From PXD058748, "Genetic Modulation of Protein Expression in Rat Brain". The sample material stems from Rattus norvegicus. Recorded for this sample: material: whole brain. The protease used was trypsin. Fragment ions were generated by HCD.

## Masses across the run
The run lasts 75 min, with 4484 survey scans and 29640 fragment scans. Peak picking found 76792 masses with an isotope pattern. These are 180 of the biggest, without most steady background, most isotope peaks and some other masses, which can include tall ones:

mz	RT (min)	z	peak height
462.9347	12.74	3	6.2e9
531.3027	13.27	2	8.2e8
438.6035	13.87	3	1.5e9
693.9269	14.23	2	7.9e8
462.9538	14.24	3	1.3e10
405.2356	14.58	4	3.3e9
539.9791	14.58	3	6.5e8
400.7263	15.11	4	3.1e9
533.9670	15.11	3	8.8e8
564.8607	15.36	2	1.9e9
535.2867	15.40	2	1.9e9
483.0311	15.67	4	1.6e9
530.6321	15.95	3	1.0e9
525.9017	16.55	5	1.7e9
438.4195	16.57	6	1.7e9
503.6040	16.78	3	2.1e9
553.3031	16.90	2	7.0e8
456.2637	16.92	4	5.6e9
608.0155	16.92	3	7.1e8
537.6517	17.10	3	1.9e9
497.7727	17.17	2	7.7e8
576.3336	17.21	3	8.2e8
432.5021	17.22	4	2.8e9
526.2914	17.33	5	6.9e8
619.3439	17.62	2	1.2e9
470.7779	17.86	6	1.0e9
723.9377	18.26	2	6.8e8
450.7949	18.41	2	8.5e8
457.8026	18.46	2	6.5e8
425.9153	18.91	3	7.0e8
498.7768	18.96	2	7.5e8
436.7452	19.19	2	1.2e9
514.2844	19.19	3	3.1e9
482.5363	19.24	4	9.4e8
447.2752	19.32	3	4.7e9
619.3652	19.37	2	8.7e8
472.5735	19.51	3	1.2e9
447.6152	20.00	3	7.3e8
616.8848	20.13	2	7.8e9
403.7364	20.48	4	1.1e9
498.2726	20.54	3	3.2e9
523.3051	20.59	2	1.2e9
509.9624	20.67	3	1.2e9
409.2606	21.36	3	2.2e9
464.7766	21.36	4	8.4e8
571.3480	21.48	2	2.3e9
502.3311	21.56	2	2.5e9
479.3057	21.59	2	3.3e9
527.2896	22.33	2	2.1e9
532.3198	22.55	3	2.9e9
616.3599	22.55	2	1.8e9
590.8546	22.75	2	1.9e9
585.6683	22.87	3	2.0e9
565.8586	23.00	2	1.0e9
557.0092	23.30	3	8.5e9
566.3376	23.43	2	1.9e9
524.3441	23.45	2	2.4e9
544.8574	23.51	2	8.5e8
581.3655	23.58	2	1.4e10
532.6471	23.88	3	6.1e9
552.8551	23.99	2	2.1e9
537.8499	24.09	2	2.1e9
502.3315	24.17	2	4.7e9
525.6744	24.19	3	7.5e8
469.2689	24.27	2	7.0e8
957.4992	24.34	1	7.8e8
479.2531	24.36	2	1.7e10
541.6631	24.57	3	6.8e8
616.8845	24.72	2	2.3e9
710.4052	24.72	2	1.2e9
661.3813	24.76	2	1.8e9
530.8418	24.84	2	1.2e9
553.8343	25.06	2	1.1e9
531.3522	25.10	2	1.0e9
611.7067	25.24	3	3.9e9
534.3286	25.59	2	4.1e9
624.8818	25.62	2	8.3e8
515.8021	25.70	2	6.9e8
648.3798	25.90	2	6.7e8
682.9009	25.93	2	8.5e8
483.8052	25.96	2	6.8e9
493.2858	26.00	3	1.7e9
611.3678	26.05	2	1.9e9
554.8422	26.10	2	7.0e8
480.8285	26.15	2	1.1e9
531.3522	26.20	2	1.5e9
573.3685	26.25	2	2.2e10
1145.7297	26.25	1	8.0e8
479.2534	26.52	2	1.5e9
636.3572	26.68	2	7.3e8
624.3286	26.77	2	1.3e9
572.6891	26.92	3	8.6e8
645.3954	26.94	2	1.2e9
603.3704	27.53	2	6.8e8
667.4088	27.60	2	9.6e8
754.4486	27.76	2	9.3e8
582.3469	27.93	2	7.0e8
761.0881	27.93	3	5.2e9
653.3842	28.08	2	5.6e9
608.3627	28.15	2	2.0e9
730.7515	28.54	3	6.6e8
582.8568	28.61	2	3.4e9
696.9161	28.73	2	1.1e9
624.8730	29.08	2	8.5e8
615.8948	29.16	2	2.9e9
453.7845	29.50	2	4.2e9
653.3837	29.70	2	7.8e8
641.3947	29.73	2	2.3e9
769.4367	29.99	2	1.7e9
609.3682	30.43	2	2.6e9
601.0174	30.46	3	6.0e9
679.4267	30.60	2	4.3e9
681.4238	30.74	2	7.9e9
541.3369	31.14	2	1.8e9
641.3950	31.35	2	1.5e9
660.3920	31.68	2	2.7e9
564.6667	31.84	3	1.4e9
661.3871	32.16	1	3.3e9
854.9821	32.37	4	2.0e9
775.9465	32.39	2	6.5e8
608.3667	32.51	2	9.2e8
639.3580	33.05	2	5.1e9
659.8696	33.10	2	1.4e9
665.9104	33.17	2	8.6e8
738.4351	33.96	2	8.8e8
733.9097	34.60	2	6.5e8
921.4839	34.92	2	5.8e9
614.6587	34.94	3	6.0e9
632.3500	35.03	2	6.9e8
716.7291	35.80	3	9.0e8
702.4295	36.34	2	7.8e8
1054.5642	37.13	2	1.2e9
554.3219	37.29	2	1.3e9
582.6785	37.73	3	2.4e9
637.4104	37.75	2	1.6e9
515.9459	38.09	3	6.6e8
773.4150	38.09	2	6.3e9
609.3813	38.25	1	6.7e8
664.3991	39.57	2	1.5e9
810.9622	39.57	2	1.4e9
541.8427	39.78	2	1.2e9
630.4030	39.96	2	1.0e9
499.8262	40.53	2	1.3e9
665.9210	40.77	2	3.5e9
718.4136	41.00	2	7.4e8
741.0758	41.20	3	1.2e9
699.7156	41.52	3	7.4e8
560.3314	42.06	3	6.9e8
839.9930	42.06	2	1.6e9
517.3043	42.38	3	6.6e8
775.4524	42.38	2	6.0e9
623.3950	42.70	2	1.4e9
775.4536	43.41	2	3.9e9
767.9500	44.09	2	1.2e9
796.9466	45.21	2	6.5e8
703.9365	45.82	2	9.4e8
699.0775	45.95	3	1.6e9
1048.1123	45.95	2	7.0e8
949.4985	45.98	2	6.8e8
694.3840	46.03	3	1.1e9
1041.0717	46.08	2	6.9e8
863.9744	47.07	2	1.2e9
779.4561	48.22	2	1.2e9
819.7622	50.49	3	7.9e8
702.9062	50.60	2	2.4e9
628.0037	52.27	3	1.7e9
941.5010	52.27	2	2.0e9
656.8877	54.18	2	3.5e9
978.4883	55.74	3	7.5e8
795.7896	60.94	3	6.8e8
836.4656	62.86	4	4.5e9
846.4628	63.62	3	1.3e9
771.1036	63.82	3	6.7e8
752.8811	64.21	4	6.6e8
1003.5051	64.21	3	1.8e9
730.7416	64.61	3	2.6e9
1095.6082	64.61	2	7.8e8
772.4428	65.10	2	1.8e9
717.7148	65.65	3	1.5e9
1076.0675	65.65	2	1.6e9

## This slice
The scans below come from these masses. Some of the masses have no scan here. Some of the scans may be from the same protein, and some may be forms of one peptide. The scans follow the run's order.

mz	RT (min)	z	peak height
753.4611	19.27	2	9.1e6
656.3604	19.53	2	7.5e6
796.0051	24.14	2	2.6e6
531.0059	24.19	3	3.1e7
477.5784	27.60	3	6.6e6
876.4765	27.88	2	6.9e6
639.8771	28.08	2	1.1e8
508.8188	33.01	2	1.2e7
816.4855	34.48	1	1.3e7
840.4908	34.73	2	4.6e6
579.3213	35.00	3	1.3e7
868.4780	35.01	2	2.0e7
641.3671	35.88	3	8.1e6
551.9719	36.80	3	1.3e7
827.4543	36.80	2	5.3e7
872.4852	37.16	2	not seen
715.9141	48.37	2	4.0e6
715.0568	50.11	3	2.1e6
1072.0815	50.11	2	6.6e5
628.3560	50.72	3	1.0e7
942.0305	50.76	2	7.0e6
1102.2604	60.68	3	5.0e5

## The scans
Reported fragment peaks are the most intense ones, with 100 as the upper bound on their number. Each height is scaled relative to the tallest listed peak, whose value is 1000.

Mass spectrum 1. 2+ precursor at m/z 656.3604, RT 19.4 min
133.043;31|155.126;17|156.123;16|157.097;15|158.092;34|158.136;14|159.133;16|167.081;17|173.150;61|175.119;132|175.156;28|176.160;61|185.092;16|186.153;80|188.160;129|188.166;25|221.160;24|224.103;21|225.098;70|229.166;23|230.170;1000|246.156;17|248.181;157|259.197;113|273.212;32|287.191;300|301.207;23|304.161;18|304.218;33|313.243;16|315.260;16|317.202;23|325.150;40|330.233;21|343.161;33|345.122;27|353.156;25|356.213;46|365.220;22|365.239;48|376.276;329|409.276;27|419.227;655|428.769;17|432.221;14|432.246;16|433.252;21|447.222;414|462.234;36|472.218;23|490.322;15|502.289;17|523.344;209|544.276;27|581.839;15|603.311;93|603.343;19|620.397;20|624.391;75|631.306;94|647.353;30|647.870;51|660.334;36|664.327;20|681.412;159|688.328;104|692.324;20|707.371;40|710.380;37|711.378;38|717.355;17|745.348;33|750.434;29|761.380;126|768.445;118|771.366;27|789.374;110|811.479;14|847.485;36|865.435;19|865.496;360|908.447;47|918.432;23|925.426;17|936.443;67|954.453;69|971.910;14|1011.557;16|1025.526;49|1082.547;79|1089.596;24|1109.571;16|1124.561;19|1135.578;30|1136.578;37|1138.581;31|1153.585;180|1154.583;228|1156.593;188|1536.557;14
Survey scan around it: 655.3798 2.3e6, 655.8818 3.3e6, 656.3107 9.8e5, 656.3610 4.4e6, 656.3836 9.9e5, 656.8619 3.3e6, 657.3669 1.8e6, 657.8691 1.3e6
Plausible peptides: {"[TMT6plex]-GC[Carbamidomethyl]PSGTFK[TMT6plex]": "99%"}
Source protein: receptor protein-tyrosine kinase (Ephb2, F1MAJ0)
Explained peaks:
- 133.043: Imm-C(cam)
- 157.097: internal-PS-CO
- 167.081: internal-PS-H2O
- 185.092: internal-PS
- 230.170: cleaved tag
- 259.197: a1
- 287.191: b1
- 343.161: internal-PSGT
- 345.122: internal-C[Carbamidomethyl]PS
- 376.276: y1
- 419.227: a2
- 433.252: y6++
- 447.222: b2
- 523.344: y2
- 544.276: b3
- 603.311: a4
- 624.391: y3
- 631.306: b4
- 647.353: prec-H2O++
- 660.334: a5
- 681.412: y4
- 688.328: b5
- 750.434: y5-H2O
- 761.380: a6
- 768.445: y5
- 771.366: b6-H2O
- 789.374: b6
- 847.485: y6-H2O
- 865.496: y6
- 908.447: a7
- 918.432: b7-H2O
- 936.443: b7
- 1025.526: y7

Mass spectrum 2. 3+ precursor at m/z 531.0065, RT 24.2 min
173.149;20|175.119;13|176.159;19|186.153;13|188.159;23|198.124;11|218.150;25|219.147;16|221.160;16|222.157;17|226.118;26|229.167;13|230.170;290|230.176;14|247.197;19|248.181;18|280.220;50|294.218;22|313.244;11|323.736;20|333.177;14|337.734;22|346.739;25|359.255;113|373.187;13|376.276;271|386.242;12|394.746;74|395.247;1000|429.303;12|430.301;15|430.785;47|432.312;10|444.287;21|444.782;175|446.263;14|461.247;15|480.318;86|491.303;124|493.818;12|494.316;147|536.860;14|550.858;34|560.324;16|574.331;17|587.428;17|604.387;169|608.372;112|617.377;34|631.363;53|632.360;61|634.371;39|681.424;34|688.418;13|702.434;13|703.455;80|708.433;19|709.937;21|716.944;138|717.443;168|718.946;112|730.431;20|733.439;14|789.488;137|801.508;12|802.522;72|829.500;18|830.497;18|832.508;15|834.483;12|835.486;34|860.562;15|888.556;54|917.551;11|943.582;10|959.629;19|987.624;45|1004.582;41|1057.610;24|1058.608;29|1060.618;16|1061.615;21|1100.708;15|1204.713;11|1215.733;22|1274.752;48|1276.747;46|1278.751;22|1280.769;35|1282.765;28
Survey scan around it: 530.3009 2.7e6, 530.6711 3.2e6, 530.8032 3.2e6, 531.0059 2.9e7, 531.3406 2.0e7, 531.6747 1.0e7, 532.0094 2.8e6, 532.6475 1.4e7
Plausible peptides: {"[TMT6plex]-K[TMT6plex]SDVVLDK[TMT6plex]": "99%"}
Source protein: UPF0235 protein C15orf40 homolog (Q505I4)
Explained peaks:
- 230.170: cleaved tag
- 294.218: b1++
- 337.734: b2++
- 376.276: y1
- 386.242: b3-H2O++
- 395.247: b3++
- 444.782: b4++
- 491.303: y2
- 494.316: b5++
- 550.858: b6++
- 587.428: b1
- 604.387: y3
- 608.372: b7++
- 703.455: y4
- 789.488: b3
- 802.522: y5
- 860.562: a4
- 888.556: b4
- 917.551: y6
- 959.629: a5
- 987.624: b5
- 1004.582: y7
- 1100.708: b6
- 1215.733: b7

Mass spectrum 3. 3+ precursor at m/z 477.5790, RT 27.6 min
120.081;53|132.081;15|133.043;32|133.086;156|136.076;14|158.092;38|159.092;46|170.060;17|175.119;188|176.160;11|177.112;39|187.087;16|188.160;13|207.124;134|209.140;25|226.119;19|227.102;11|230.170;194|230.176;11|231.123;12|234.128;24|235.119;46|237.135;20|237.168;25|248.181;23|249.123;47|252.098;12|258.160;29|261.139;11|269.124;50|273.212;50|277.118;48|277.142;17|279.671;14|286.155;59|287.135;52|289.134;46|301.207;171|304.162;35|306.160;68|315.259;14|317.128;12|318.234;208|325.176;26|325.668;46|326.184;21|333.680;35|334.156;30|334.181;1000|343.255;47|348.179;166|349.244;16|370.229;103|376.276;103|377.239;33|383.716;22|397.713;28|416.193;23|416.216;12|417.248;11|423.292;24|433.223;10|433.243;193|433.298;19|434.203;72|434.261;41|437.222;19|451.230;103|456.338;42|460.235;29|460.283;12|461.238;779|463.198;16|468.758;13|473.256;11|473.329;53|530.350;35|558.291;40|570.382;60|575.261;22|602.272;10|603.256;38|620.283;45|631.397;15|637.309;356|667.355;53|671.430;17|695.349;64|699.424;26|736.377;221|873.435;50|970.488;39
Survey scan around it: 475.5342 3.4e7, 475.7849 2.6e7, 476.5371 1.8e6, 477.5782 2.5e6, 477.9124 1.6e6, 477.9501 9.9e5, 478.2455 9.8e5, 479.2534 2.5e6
Plausible peptides: {"[TMT6plex]-AC[Carbamidomethyl]PHVWFER": "99%"}
Source protein: Glycerol-3-phosphate acyltransferase 3 (Gpat3, Q4V8J4)
Explained peaks:
- 120.081: Imm-F
- 133.043: Imm-C(cam)
- 158.092: y1-NH3
- 159.092: Imm-W
- 175.119: y1
- 207.124: internal-PH-CO
- 209.140: internal-HV-CO
- 226.119: y3++
- 230.170: cleaved tag
- 235.119: internal-PH
- 237.135: internal-HV
- 249.123: internal-FE-CO
- 258.160: internal-VW-CO
- 273.212: a1
- 277.118: internal-FE
- 286.155: internal-VW
- 287.135: y2-NH3
- 301.207: b1
- 304.162: y2
- 306.160: internal-WF-CO
- 334.156: internal-WF
- 348.179: b4++
- 397.713: b5++
- 433.223: y3-H2O
- 433.243: a2
- 434.203: y3-NH3
- 437.222: y6++
- 451.230: y3
- 461.238: b2
- 463.198: internal-WFE
- 558.291: b3
- 620.283: y4-NH3
- 637.309: y4
- 667.355: a4
- 695.349: b4
- 736.377: y5
- 873.435: y6
- 970.488: y7

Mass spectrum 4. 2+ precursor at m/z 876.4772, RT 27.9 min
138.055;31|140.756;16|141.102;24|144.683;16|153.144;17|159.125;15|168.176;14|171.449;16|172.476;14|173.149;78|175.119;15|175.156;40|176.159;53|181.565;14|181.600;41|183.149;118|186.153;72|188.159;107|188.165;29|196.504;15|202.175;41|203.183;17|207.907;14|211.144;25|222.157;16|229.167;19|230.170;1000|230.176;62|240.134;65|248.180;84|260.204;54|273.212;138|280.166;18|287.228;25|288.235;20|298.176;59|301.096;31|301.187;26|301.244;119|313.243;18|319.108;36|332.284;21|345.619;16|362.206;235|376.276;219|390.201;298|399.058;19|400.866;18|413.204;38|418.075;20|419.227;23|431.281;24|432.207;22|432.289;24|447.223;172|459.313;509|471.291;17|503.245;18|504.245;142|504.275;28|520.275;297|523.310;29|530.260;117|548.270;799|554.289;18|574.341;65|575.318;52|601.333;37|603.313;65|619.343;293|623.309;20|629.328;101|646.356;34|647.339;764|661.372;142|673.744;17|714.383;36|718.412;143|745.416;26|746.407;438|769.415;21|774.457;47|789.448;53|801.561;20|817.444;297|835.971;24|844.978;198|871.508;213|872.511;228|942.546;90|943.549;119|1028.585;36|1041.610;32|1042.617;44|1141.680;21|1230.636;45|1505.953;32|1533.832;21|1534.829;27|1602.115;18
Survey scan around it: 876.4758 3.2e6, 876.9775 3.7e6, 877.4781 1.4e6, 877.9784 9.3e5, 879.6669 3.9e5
Plausible peptides: {"[TMT6plex]-C[Carbamidomethyl]GTVVAPISDM[Oxidation]K[TMT6plex]": "98%"}
Source protein: Inactive dipeptidyl peptidase 10 (Dpp10, Q6Q629)
Explained peaks:
- 230.170: cleaved tag
- 280.166: internal-PIS-H2O
- 298.176: internal-PIS
- 362.206: a1
- 376.276: y1
- 390.201: b1
- 413.204: internal-PISD
- 419.227: a2
- 447.223: b2
- 459.313: y2-CH4SO
- 520.275: a3
- 523.310: y2
- 530.260: b3-H2O
- 548.270: b3
- 574.341: y3-CH4SO
- 619.343: a4
- 629.328: b4-H2O
- 647.339: b4
- 661.372: y4-CH4SO
- 718.412: a5
- 746.407: b5
- 774.457: y5-CH4SO
- 789.448: a6
- 817.444: b6
- 871.508: y6-CH4SO
- 872.511: y6-CH4SO 13C
- 942.546: y7-CH4SO
- 1041.610: y8-CH4SO

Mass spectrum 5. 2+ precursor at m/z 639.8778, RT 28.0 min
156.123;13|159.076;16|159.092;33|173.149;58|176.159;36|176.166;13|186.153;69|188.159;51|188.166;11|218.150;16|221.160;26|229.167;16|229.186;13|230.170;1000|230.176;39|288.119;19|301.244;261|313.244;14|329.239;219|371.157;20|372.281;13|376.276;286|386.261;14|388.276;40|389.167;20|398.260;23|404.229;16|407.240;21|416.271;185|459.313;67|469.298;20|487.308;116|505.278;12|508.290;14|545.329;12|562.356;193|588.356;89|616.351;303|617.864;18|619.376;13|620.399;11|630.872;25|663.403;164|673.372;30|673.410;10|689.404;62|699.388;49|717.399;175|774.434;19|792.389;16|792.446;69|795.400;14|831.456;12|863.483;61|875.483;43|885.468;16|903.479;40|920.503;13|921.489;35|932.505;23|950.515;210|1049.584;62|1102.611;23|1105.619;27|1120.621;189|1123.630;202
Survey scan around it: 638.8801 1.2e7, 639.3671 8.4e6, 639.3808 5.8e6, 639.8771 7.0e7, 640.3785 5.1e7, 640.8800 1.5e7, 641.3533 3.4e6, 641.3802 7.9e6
Plausible peptides: {"[TMT6plex]-VSAETWK[TMT6plex]": "99%"}
Source protein: BWK3 (Q5VLR6)
Explained peaks:
- 159.076: internal-SA
- 159.092: Imm-W
- 230.170: cleaved tag
- 288.119: internal-SAE
- 301.244: a1
- 329.239: b1
- 376.276: y1
- 388.276: a2
- 389.167: internal-SAET
- 398.260: b2-H2O
- 416.271: b2
- 459.313: a3
- 469.298: b3-H2O
- 487.308: b3
- 545.329: y2-NH3
- 562.356: y2
- 588.356: a4
- 616.351: b4
- 630.872: prec-H2O++
- 663.403: y3
- 689.404: a5
- 699.388: b5-H2O
- 717.399: b5
- 774.434: y4-H2O
- 792.446: y4
- 863.483: y5
- 875.483: a6
- 885.468: b6-H2O
- 903.479: b6
- 932.505: y6-H2O
- 950.515: y6

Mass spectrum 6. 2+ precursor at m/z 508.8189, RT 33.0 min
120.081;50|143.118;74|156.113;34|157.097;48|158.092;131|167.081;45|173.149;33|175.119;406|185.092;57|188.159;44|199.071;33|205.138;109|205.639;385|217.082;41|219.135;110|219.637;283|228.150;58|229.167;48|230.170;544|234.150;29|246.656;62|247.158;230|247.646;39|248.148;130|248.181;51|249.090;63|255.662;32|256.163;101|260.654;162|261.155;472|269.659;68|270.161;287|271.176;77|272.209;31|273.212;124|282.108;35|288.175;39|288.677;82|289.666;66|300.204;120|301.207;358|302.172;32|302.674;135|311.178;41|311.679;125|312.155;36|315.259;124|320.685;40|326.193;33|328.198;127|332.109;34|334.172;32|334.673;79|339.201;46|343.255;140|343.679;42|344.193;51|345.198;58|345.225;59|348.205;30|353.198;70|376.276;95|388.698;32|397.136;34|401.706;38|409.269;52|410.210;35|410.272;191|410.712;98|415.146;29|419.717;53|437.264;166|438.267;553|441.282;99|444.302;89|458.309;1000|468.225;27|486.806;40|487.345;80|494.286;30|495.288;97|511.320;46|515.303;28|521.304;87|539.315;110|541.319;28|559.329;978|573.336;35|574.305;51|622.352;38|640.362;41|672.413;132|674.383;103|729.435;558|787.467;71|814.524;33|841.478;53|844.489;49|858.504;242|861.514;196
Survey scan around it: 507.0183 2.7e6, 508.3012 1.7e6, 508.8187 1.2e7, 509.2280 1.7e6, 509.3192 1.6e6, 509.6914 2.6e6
Plausible peptides: {"[TMT6plex]-LTDIGIR": "90%", "[TMT6plex]-ITDIGIR": "5%"}
Leucine and isoleucine cannot be told apart here.
Source protein: Long-chain specific acyl-CoA dehydrogenase, mitochondrial (Acadl, P15650)
Explained peaks under the best match:
- 158.092: y1-NH3
- 175.119: y1
- 230.170: cleaved tag
- 271.176: y2-NH3
- 315.259: a1
- 328.198: y3-NH3
- 343.255: b1
- 345.225: y3
- 441.282: y4-NH3
- 444.302: b2
- 458.309: y4
- 541.319: b3-H2O
- 559.329: b3
- 573.336: y5
- 672.413: b4
- 674.383: y6
- 729.435: b5

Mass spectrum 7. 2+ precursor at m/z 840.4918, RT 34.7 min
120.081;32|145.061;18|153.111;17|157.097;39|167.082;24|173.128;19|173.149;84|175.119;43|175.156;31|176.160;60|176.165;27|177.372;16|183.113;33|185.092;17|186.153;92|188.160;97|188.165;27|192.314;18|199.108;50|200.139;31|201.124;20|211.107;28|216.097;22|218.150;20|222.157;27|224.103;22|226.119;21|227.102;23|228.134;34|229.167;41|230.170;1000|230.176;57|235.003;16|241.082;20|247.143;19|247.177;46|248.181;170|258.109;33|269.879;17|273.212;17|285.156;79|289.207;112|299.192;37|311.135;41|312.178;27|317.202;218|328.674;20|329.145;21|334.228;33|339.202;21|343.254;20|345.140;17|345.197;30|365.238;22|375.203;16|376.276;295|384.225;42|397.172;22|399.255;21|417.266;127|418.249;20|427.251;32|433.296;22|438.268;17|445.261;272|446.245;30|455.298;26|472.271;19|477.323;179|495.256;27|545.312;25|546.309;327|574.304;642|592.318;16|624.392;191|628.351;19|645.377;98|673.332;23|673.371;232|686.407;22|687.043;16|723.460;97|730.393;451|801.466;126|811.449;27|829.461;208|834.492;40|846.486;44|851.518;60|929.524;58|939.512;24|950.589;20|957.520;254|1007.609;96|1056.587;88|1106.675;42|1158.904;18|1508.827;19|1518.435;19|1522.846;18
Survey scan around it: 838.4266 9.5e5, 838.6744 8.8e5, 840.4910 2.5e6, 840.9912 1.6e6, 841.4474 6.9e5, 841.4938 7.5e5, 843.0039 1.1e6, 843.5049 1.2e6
Plausible peptides: {"[TMT6plex]-SQEVGVQVFTK[TMT6plex]": "99%"}
Source protein: Transforming growth factor, beta receptor associated protein 1 (Tgfbrap1, A0A0G2JV19)
Explained peaks:
- 120.081: Imm-F
- 157.097: internal-VG
- 200.139: internal-VQ-CO
- 228.134: internal-VQ
- 230.170: cleaved tag
- 247.143: internal-VF
- 258.109: internal-QE
- 285.156: internal-GVQ
- 289.207: a1
- 317.202: b1
- 375.203: internal-QVF
- 376.276: y1
- 384.225: internal-VGVQ
- 417.266: a2
- 427.251: b2-H2O
- 445.261: b2
- 477.323: y2
- 546.309: a3
- 574.304: b3
- 624.392: y3
- 645.377: a4
- 673.371: b4
- 723.460: y4
- 730.393: b5
- 801.466: a6
- 811.449: b6-H2O
- 829.461: b6
- 834.492: y5-NH3
- 851.518: y5
- 929.524: a7
- 939.512: b7-H2O
- 950.589: y6
- 957.520: b7
- 1007.609: y7
- 1056.587: b8
- 1106.675: y8

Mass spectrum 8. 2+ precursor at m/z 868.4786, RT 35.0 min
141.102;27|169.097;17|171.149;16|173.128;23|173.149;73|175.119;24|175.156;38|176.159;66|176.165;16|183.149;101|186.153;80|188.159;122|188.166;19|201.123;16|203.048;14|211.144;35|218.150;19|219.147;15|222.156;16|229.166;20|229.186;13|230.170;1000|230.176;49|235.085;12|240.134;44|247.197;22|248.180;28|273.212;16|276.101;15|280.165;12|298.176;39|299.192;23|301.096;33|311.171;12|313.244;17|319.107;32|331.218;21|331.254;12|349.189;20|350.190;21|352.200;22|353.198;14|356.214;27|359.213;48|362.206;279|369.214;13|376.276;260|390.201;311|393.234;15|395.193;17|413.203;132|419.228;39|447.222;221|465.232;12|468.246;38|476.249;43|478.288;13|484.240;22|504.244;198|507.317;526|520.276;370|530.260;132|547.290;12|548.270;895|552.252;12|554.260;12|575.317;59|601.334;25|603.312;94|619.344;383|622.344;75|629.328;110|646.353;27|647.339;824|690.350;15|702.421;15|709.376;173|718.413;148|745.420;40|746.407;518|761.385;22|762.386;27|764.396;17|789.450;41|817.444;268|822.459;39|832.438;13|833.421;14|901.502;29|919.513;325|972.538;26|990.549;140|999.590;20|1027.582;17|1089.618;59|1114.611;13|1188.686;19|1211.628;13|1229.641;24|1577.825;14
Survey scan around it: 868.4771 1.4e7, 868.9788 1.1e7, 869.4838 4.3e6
Relative to scan 4, this peptide measures about 16.00 Da lighter. Shared peaks include that scan's b1, b2, b3, b4, b5, b6 and y1. Moved by the same mass: that scan's y2 to 507.317.
Plausible peptides: {"[TMT6plex]-C[Carbamidomethyl]GTVVAPISDMK[TMT6plex]": "99%"}
Source protein: Inactive dipeptidyl peptidase 10 (Dpp10, Q6Q629)
Explained peaks:
- 141.102: internal-AP-CO
- 169.097: internal-AP
- 173.128: internal-TV-CO
- 183.149: internal-PI-CO
- 201.123: internal-TV
- 211.144: internal-PI
- 230.170: cleaved tag
- 280.165: internal-PIS-H2O
- 298.176: internal-PIS
- 362.206: a1
- 369.214: internal-APIS
- 376.276: y1
- 390.201: b1
- 413.203: internal-PISD
- 419.228: a2
- 447.222: b2
- 507.317: y2
- 520.276: a3
- 530.260: b3-H2O
- 548.270: b3
- 619.344: a4
- 622.344: y3
- 629.328: b4-H2O
- 647.339: b4
- 709.376: y4
- 718.413: a5
- 746.407: b5
- 789.450: a6
- 817.444: b6
- 822.459: y5
- 901.502: y6-H2O
- 919.513: y6
- 972.538: y7-H2O
- 990.549: y7
- 999.590: a8
- 1027.582: b8
- 1089.618: y8
- 1114.611: b9
- 1188.686: y9
- 1211.628: b10-H2O
- 1229.641: b10

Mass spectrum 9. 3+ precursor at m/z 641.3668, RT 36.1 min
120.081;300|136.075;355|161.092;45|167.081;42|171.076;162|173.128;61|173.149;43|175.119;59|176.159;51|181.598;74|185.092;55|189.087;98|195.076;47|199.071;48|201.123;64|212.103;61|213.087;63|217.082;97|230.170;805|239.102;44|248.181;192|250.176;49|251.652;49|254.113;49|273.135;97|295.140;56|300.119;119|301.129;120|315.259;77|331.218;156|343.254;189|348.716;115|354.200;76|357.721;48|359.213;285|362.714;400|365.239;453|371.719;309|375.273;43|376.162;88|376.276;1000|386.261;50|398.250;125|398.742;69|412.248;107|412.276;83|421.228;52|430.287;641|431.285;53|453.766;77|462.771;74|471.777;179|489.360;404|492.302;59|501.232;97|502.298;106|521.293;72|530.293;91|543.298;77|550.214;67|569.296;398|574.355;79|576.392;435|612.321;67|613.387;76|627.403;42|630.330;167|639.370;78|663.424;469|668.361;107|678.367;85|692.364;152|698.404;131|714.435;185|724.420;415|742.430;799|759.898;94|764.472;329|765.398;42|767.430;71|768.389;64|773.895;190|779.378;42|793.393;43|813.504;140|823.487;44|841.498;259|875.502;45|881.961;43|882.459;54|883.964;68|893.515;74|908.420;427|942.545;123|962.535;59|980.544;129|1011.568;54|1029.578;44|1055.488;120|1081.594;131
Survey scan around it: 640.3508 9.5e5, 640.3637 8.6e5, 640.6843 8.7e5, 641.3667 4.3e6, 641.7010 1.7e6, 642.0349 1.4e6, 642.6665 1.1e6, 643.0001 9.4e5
Plausible peptides: {"[TMT6plex]-LSPNTVTSETSSLK[TMT6plex]": "99%"}
Source protein: Phosphatase and actin regulator 2 (Phactr2, P62025)
Explained peaks:
- 230.170: cleaved tag
- 315.259: a1
- 343.254: b1
- 376.276: y1
- 412.276: b2-H2O
- 430.287: b2
- 489.360: y2
- 576.392: y3
- 663.424: y4
- 714.435: a5
- 724.420: b5-H2O
- 742.430: b5
- 764.472: y5
- 813.504: a6
- 823.487: b6-H2O
- 841.498: b6
- 875.502: y6-H2O
- 893.515: y6
- 942.545: b7
- 962.535: y7-H2O
- 980.544: y7
- 1011.568: b8-H2O
- 1029.578: b8
- 1081.594: y8

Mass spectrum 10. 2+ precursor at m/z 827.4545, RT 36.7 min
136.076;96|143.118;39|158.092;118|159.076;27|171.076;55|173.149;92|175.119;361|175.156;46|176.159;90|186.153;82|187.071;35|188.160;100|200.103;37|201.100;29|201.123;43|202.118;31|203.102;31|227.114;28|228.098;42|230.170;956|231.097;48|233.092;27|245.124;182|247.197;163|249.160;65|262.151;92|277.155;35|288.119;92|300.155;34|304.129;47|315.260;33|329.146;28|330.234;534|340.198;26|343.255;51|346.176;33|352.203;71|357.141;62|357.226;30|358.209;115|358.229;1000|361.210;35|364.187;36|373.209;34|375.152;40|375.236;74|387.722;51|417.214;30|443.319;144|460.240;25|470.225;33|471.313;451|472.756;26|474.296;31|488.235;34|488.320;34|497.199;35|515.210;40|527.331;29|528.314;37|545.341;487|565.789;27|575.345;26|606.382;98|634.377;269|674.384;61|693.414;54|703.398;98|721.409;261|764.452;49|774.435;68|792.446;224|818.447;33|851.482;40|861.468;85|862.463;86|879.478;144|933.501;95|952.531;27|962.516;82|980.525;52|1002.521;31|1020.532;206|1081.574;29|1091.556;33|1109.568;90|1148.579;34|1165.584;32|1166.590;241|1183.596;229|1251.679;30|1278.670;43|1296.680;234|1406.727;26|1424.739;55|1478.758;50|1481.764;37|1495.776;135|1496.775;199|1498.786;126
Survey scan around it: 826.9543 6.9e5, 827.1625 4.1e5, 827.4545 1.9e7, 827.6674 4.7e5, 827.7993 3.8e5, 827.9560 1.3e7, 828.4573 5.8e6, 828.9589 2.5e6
Plausible peptides: {"[TMT6plex]-QLYSASTEGLLSR": "99%"}
Source protein: Inactive dipeptidyl peptidase 10 (Dpp10, Q6Q629)
Explained peaks:
- 136.076: Imm-Y
- 158.092: y1-NH3
- 159.076: internal-SA
- 175.119: y1
- 187.071: internal-EG
- 201.123: internal-LS
- 203.102: internal-TE-CO
- 230.170: cleaved tag
- 231.097: internal-TE
- 245.124: y2-NH3
- 249.160: internal-LY-CO
- 262.151: y2
- 277.155: internal-LY
- 288.119: internal-TEG
- 300.155: internal-EGL
- 330.234: a1
- 346.176: internal-LYS-H2O
- 357.226: y3-H2O
- 358.209: y3-NH3
- 358.229: b1
- 364.187: internal-LYS
- 375.152: internal-STEG
- 375.236: y3
- 443.319: a2
- 471.313: b2
- 488.320: y4
- 527.331: y5-H2O
- 528.314: y5-NH3
- 545.341: y5
- 606.382: a3
- 634.377: b3
- 674.384: y6
- 693.414: a4
- 703.398: b4-H2O
- 721.409: b4
- 764.452: a5
- 774.435: b5-H2O
- 792.446: b5
- 818.447: prec-H2O++
- 851.482: a6
- 861.468: b6-H2O
- 862.463: y8
- 879.478: b6
- 933.501: y9
- 952.531: a7
- 962.516: b7-H2O
- 980.525: b7
- 1002.521: y10-H2O
- 1020.532: y10
- 1081.574: a8
- 1091.556: b8-H2O
- 1109.568: b8
- 1148.579: b9-H2O
- 1165.584: y11-H2O
- 1166.590: b9
- 1183.596: y11
- 1278.670: y12-H2O
- 1296.680: y12

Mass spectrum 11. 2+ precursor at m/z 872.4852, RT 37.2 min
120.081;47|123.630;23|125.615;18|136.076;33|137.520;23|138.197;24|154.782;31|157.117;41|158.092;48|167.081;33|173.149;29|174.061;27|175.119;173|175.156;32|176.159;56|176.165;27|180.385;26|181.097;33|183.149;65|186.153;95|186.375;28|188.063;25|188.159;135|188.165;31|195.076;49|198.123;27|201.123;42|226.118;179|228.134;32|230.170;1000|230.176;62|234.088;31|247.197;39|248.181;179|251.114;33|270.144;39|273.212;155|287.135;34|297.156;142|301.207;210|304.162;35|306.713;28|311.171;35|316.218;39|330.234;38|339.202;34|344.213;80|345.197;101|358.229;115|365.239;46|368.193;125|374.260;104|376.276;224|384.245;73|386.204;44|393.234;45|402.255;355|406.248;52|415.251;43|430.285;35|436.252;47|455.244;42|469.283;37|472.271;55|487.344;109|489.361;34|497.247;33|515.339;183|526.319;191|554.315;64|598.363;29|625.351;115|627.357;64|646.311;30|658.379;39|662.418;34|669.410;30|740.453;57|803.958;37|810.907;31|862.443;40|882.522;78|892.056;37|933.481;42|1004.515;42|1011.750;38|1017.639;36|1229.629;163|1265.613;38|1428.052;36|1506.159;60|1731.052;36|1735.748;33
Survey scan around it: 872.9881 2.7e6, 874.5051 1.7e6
Plausible peptides: {"[TMT6plex]-ATLPQAAMGVATVER": "99%"}
Source protein: Kelch domain-containing protein 8B (Klhdc8b, Q5XIA9)
Explained peaks:
- 158.092: y1-NH3
- 175.119: y1
- 228.134: internal-GVA
- 230.170: cleaved tag
- 273.212: a1
- 287.135: y2-NH3
- 297.156: internal-PQA
- 301.207: b1
- 304.162: y2
- 339.202: internal-LPQ
- 368.193: internal-PQAA
- 374.260: a2
- 384.245: b2-H2O
- 386.204: y3-NH3
- 402.255: b2
- 487.344: a3
- 515.339: b3
- 740.453: b5
- 862.443: y8
- 882.522: b7
- 933.481: y9
- 1004.515: y10
- 1229.629: y12

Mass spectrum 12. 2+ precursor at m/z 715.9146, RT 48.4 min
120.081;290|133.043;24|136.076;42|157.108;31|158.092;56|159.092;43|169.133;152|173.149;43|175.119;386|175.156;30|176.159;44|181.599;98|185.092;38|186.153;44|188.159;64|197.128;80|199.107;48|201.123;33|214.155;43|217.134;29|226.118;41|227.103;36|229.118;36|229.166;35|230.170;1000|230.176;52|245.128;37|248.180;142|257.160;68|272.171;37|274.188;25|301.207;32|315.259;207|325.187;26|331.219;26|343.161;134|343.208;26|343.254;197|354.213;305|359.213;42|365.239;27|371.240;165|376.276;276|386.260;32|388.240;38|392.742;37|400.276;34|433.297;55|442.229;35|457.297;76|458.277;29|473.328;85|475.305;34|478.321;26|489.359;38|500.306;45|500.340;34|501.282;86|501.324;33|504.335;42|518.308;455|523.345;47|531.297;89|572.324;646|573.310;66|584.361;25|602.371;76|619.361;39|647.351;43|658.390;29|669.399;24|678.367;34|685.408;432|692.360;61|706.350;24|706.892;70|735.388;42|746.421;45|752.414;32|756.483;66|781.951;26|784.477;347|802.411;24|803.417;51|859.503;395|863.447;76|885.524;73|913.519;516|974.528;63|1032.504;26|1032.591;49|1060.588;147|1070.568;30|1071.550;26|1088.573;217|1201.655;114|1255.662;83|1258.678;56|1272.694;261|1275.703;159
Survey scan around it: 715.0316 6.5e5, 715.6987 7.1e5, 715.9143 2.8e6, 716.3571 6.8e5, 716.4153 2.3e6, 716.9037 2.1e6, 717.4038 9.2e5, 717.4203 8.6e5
Plausible peptides: {"[TMT6plex]-INDLVEFPVR": "99%"}
Source protein: Ubiquitin carboxyl-terminal hydrolase 19 (Usp19, Q6J1Y9)
Explained peaks:
- 120.081: Imm-F
- 157.108: y1-H2O
- 158.092: y1-NH3
- 169.133: internal-PV-CO
- 175.119: y1
- 197.128: internal-PV
- 201.123: internal-DL-CO
- 217.134: internal-FP-CO
- 229.118: internal-DL
- 230.170: cleaved tag
- 245.128: internal-FP
- 257.160: y2-NH3
- 274.188: y2
- 315.259: a1
- 343.161: internal-NDL
- 343.254: b1
- 354.213: y3-NH3
- 371.240: y3
- 442.229: internal-NDLV
- 457.297: b2
- 501.282: y4-NH3
- 518.308: y4
- 572.324: b3
- 647.351: y5
- 685.408: b4
- 746.421: y6
- 756.483: a5
- 784.477: b5
- 859.503: y7
- 885.524: a6
- 913.519: b6
- 974.528: y8
- 1032.591: a7
- 1060.588: b7
- 1070.568: y9-H2O
- 1071.550: y9-NH3
- 1088.573: y9

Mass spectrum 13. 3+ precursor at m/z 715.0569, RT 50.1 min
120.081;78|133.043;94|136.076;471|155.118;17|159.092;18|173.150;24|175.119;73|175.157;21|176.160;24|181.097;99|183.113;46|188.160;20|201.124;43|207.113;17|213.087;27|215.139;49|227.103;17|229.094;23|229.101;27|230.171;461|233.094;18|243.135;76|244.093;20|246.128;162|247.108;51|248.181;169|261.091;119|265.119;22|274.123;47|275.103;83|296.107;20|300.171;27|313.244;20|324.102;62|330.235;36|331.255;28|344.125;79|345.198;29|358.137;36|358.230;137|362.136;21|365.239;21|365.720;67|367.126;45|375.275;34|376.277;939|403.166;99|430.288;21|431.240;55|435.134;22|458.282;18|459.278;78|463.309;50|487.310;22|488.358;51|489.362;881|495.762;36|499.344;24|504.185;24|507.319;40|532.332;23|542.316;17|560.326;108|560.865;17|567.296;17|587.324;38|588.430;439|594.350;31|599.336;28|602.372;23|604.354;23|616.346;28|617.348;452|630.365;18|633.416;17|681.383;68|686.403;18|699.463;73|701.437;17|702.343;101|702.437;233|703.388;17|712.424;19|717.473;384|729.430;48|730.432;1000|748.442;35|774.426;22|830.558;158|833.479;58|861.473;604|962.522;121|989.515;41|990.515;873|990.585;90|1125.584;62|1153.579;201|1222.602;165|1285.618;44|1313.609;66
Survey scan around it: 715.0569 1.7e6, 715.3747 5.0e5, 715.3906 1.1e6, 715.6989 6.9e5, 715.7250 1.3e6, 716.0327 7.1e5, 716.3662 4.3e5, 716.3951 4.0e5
Plausible peptides: {"[TMT6plex]-QTTGLMEYC[Carbamidomethyl]LEVIK[TMT6plex]": "99%"}
Source protein: E3 ubiquitin-protein ligase TRIM9 (Trim9, Q91ZY8)
Explained peaks:
- 133.043: Imm-C(cam)
- 136.076: Imm-Y
- 215.139: internal-LE-CO
- 230.171: cleaved tag
- 233.094: internal-ME-CO
- 243.135: internal-LE
- 246.128: internal-C[Carbamidomethyl]L-CO
- 261.091: internal-ME
- 274.123: internal-C[Carbamidomethyl]L
- 296.107: internal-YC[Carbamidomethyl]-CO
- 324.102: internal-YC[Carbamidomethyl]
- 330.235: a1
- 358.230: b1
- 376.277: y1
- 403.166: internal-C[Carbamidomethyl]LE
- 459.278: b2
- 489.362: y2
- 532.332: a3
- 542.316: b3-H2O
- 560.326: b3
- 588.430: y3
- 599.336: b4-H2O
- 617.348: b4
- 699.463: y4-H2O
- 702.437: a5
- 712.424: b5-H2O
- 717.473: y4
- 730.432: b5
- 830.558: y5
- 833.479: a6
- 861.473: b6
- 962.522: a7
- 990.515: b7
- 990.585: y6
- 1125.584: a8
- 1153.579: b8
- 1285.618: a9
- 1313.609: b9

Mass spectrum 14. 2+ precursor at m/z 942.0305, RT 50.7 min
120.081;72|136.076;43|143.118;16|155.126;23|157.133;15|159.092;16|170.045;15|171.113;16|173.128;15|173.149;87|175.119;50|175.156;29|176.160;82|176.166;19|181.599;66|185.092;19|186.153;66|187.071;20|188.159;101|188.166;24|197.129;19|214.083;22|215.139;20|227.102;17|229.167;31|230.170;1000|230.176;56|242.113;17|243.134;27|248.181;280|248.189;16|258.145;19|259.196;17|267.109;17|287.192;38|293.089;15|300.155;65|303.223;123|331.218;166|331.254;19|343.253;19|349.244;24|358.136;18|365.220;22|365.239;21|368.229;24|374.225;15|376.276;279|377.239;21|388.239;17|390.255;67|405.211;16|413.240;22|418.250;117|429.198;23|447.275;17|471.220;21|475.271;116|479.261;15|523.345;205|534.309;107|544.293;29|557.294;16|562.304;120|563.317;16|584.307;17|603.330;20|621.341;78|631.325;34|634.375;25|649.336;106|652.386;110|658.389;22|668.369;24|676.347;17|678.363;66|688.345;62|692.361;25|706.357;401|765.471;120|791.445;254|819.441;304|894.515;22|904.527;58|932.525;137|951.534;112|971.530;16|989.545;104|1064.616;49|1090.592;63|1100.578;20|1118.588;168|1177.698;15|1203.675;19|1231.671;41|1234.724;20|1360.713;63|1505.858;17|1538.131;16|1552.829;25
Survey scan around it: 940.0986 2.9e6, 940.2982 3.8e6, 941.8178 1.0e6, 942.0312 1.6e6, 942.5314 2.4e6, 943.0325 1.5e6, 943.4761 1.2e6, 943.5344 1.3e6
Plausible peptides: {"[TMT6plex]-TSGSSGLLGELEFK[TMT6plex]": "99%"}
Source protein: ARFGEF family member 3 (Arfgef3, A0A8I5ZMK5)
Explained peaks:
- 120.081: Imm-F
- 143.118: internal-GL-CO
- 171.113: internal-GL
- 187.071: internal-GE
- 215.139: internal-EL-CO
- 230.170: cleaved tag
- 243.134: internal-EL
- 258.145: internal-SGL
- 300.155: internal-LGE
- 303.223: a1
- 331.218: b1
- 376.276: y1
- 390.255: a2
- 413.240: internal-LLGE
- 418.250: b2
- 429.198: internal-GELE
- 447.275: a3
- 475.271: b3
- 523.345: y2
- 534.309: a4
- 544.293: b4-H2O
- 562.304: b4
- 621.341: a5
- 631.325: b5-H2O
- 634.375: y3-H2O
- 649.336: b5
- 652.386: y3
- 678.363: a6
- 688.345: b6-H2O
- 706.357: b6
- 765.471: y4
- 791.445: a7
- 819.441: b7
- 894.515: y5
- 904.527: a8
- 932.525: b8
- 951.534: y6
- 971.530: b9-H2O
- 989.545: b9
- 1064.616: y7
- 1090.592: a10
- 1100.578: b10-H2O
- 1118.588: b10
- 1177.698: y8
- 1203.675: a11
- 1231.671: b11
- 1234.724: y9
- 1360.713: b12
- 1552.829: y13

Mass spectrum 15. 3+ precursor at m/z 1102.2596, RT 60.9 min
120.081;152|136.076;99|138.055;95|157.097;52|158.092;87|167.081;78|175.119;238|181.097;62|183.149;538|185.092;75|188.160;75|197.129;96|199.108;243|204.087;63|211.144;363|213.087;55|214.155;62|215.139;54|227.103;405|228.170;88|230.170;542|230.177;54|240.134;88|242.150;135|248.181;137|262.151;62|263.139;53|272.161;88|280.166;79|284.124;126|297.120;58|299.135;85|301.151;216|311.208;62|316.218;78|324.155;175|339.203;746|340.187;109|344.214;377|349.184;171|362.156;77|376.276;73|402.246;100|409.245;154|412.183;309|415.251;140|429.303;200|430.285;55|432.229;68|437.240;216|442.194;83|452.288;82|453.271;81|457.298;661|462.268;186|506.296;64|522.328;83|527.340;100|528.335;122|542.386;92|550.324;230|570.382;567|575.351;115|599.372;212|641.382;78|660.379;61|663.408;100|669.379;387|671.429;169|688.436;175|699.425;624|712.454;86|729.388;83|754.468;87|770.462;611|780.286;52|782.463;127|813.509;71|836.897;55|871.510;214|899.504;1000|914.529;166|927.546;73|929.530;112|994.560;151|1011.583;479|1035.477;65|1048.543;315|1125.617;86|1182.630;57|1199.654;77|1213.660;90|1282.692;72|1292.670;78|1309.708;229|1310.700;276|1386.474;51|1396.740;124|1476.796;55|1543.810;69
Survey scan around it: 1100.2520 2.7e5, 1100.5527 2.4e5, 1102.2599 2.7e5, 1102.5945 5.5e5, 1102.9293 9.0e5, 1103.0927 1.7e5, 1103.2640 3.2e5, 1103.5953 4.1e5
Plausible peptides: {"[TMT6plex]-NLIEAEPEGQPLQLFSPSNPPEIIISSR": "99%"}
Source protein: Small conductance calcium-activated potassium channel protein 3 (Kcnn3, P70605)
Explained peaks:
- 120.081: Imm-F
- 157.097: internal-SP-CO
- 158.092: y1-NH3
- 167.081: internal-SP-H2O
- 175.119: y1
- 183.149: internal-PL-CO
- 185.092: internal-SP
- 199.108: internal-EP-CO
- 211.144: internal-PL
- 214.155: internal-LQ-CO
- 227.103: internal-EP
- 230.170: cleaved tag
- 242.150: internal-LQ
- 262.151: y2
- 284.124: internal-PEG
- 299.135: internal-PSN
- 316.218: a1
- 324.155: internal-PPE
- 339.203: internal-QPL
- 340.187: internal-PEI
- 344.214: b1
- 349.184: y3
- 409.245: y7++
- 412.183: internal-PEGQ
- 429.303: a2
- 437.240: internal-PPEI
- 452.288: internal-PLQL
- 453.271: internal-PEII
- 457.298: b2
- 462.268: y4
- 506.296: y9++
- 542.386: a3
- 550.324: internal-PPEII
- 570.382: b3
- 575.351: y5
- 663.408: internal-PPEIII
- 671.429: a4
- 688.436: y6
- 699.425: b4
- 770.462: b5
- 871.510: a6
- 899.504: b6
- 914.529: y8
- 994.560: y9-NH3
- 1011.583: y9
- 1182.630: b9
- 1292.670: b10-H2O
- 1309.708: y12
- 1396.740: y13
- 1543.810: y14

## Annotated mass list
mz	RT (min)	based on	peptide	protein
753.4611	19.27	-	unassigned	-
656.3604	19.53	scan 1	[TMT6plex]-GC[Carbamidomethyl]PSGTFK[TMT6plex]	Ephb2
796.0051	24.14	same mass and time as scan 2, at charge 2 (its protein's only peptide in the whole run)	[TMT6plex]-K[TMT6plex]SDVVLDK[TMT6plex]	UPF0235 protein C15orf40 homolog (Q505I4) (rests on one peptide)
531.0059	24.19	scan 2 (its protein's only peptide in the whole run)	[TMT6plex]-K[TMT6plex]SDVVLDK[TMT6plex]	UPF0235 protein C15orf40 homolog (Q505I4) (rests on one peptide)
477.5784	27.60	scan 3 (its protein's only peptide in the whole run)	[TMT6plex]-AC[Carbamidomethyl]PHVWFER	Gpat3 (rests on one peptide)
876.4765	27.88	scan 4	[TMT6plex]-C[Carbamidomethyl]GTVVAPISDM[Oxidation]K[TMT6plex]	Dpp10
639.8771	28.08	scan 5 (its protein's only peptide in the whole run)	[TMT6plex]-VSAETWK[TMT6plex]	BWK3 (Q5VLR6) (rests on one peptide)
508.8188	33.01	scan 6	[TMT6plex]-LTDIGIR	Acadl
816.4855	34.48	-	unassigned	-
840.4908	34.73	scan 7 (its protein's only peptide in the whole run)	[TMT6plex]-SQEVGVQVFTK[TMT6plex]	Tgfbrap1 (rests on one peptide)
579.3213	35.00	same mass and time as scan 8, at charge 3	[TMT6plex]-C[Carbamidomethyl]GTVVAPISDMK[TMT6plex]	Dpp10
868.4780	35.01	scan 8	[TMT6plex]-C[Carbamidomethyl]GTVVAPISDMK[TMT6plex]	Dpp10
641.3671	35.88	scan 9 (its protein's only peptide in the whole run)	[TMT6plex]-LSPNTVTSETSSLK[TMT6plex]	Phactr2 (rests on one peptide)
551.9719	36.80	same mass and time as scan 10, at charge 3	[TMT6plex]-QLYSASTEGLLSR	Dpp10
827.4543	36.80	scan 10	[TMT6plex]-QLYSASTEGLLSR	Dpp10
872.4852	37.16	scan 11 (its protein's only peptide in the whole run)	[TMT6plex]-ATLPQAAMGVATVER	Klhdc8b (rests on one peptide)
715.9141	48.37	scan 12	[TMT6plex]-INDLVEFPVR	Usp19
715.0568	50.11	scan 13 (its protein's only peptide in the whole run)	[TMT6plex]-QTTGLMEYC[Carbamidomethyl]LEVIK[TMT6plex]	Trim9 (rests on one peptide)
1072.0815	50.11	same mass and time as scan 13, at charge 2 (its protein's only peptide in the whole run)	[TMT6plex]-QTTGLMEYC[Carbamidomethyl]LEVIK[TMT6plex]	Trim9 (rests on one peptide)
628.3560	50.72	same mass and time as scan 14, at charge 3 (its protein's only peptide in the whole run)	[TMT6plex]-TSGSSGLLGELEFK[TMT6plex]	Arfgef3 (rests on one peptide)
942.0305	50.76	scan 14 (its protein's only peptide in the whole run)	[TMT6plex]-TSGSSGLLGELEFK[TMT6plex]	Arfgef3 (rests on one peptide)
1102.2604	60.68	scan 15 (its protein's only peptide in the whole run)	[TMT6plex]-NLIEAEPEGQPLQLFSPSNPPEIIISSR	Kcnn3 (rests on one peptide)

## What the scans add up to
- Scans 4, 8 and 10: 2 peptides of Inactive dipeptidyl peptidase 10 (Dpp10, Q6Q629). These scans cover residues 451-463 and 670-681 of its 796 residues.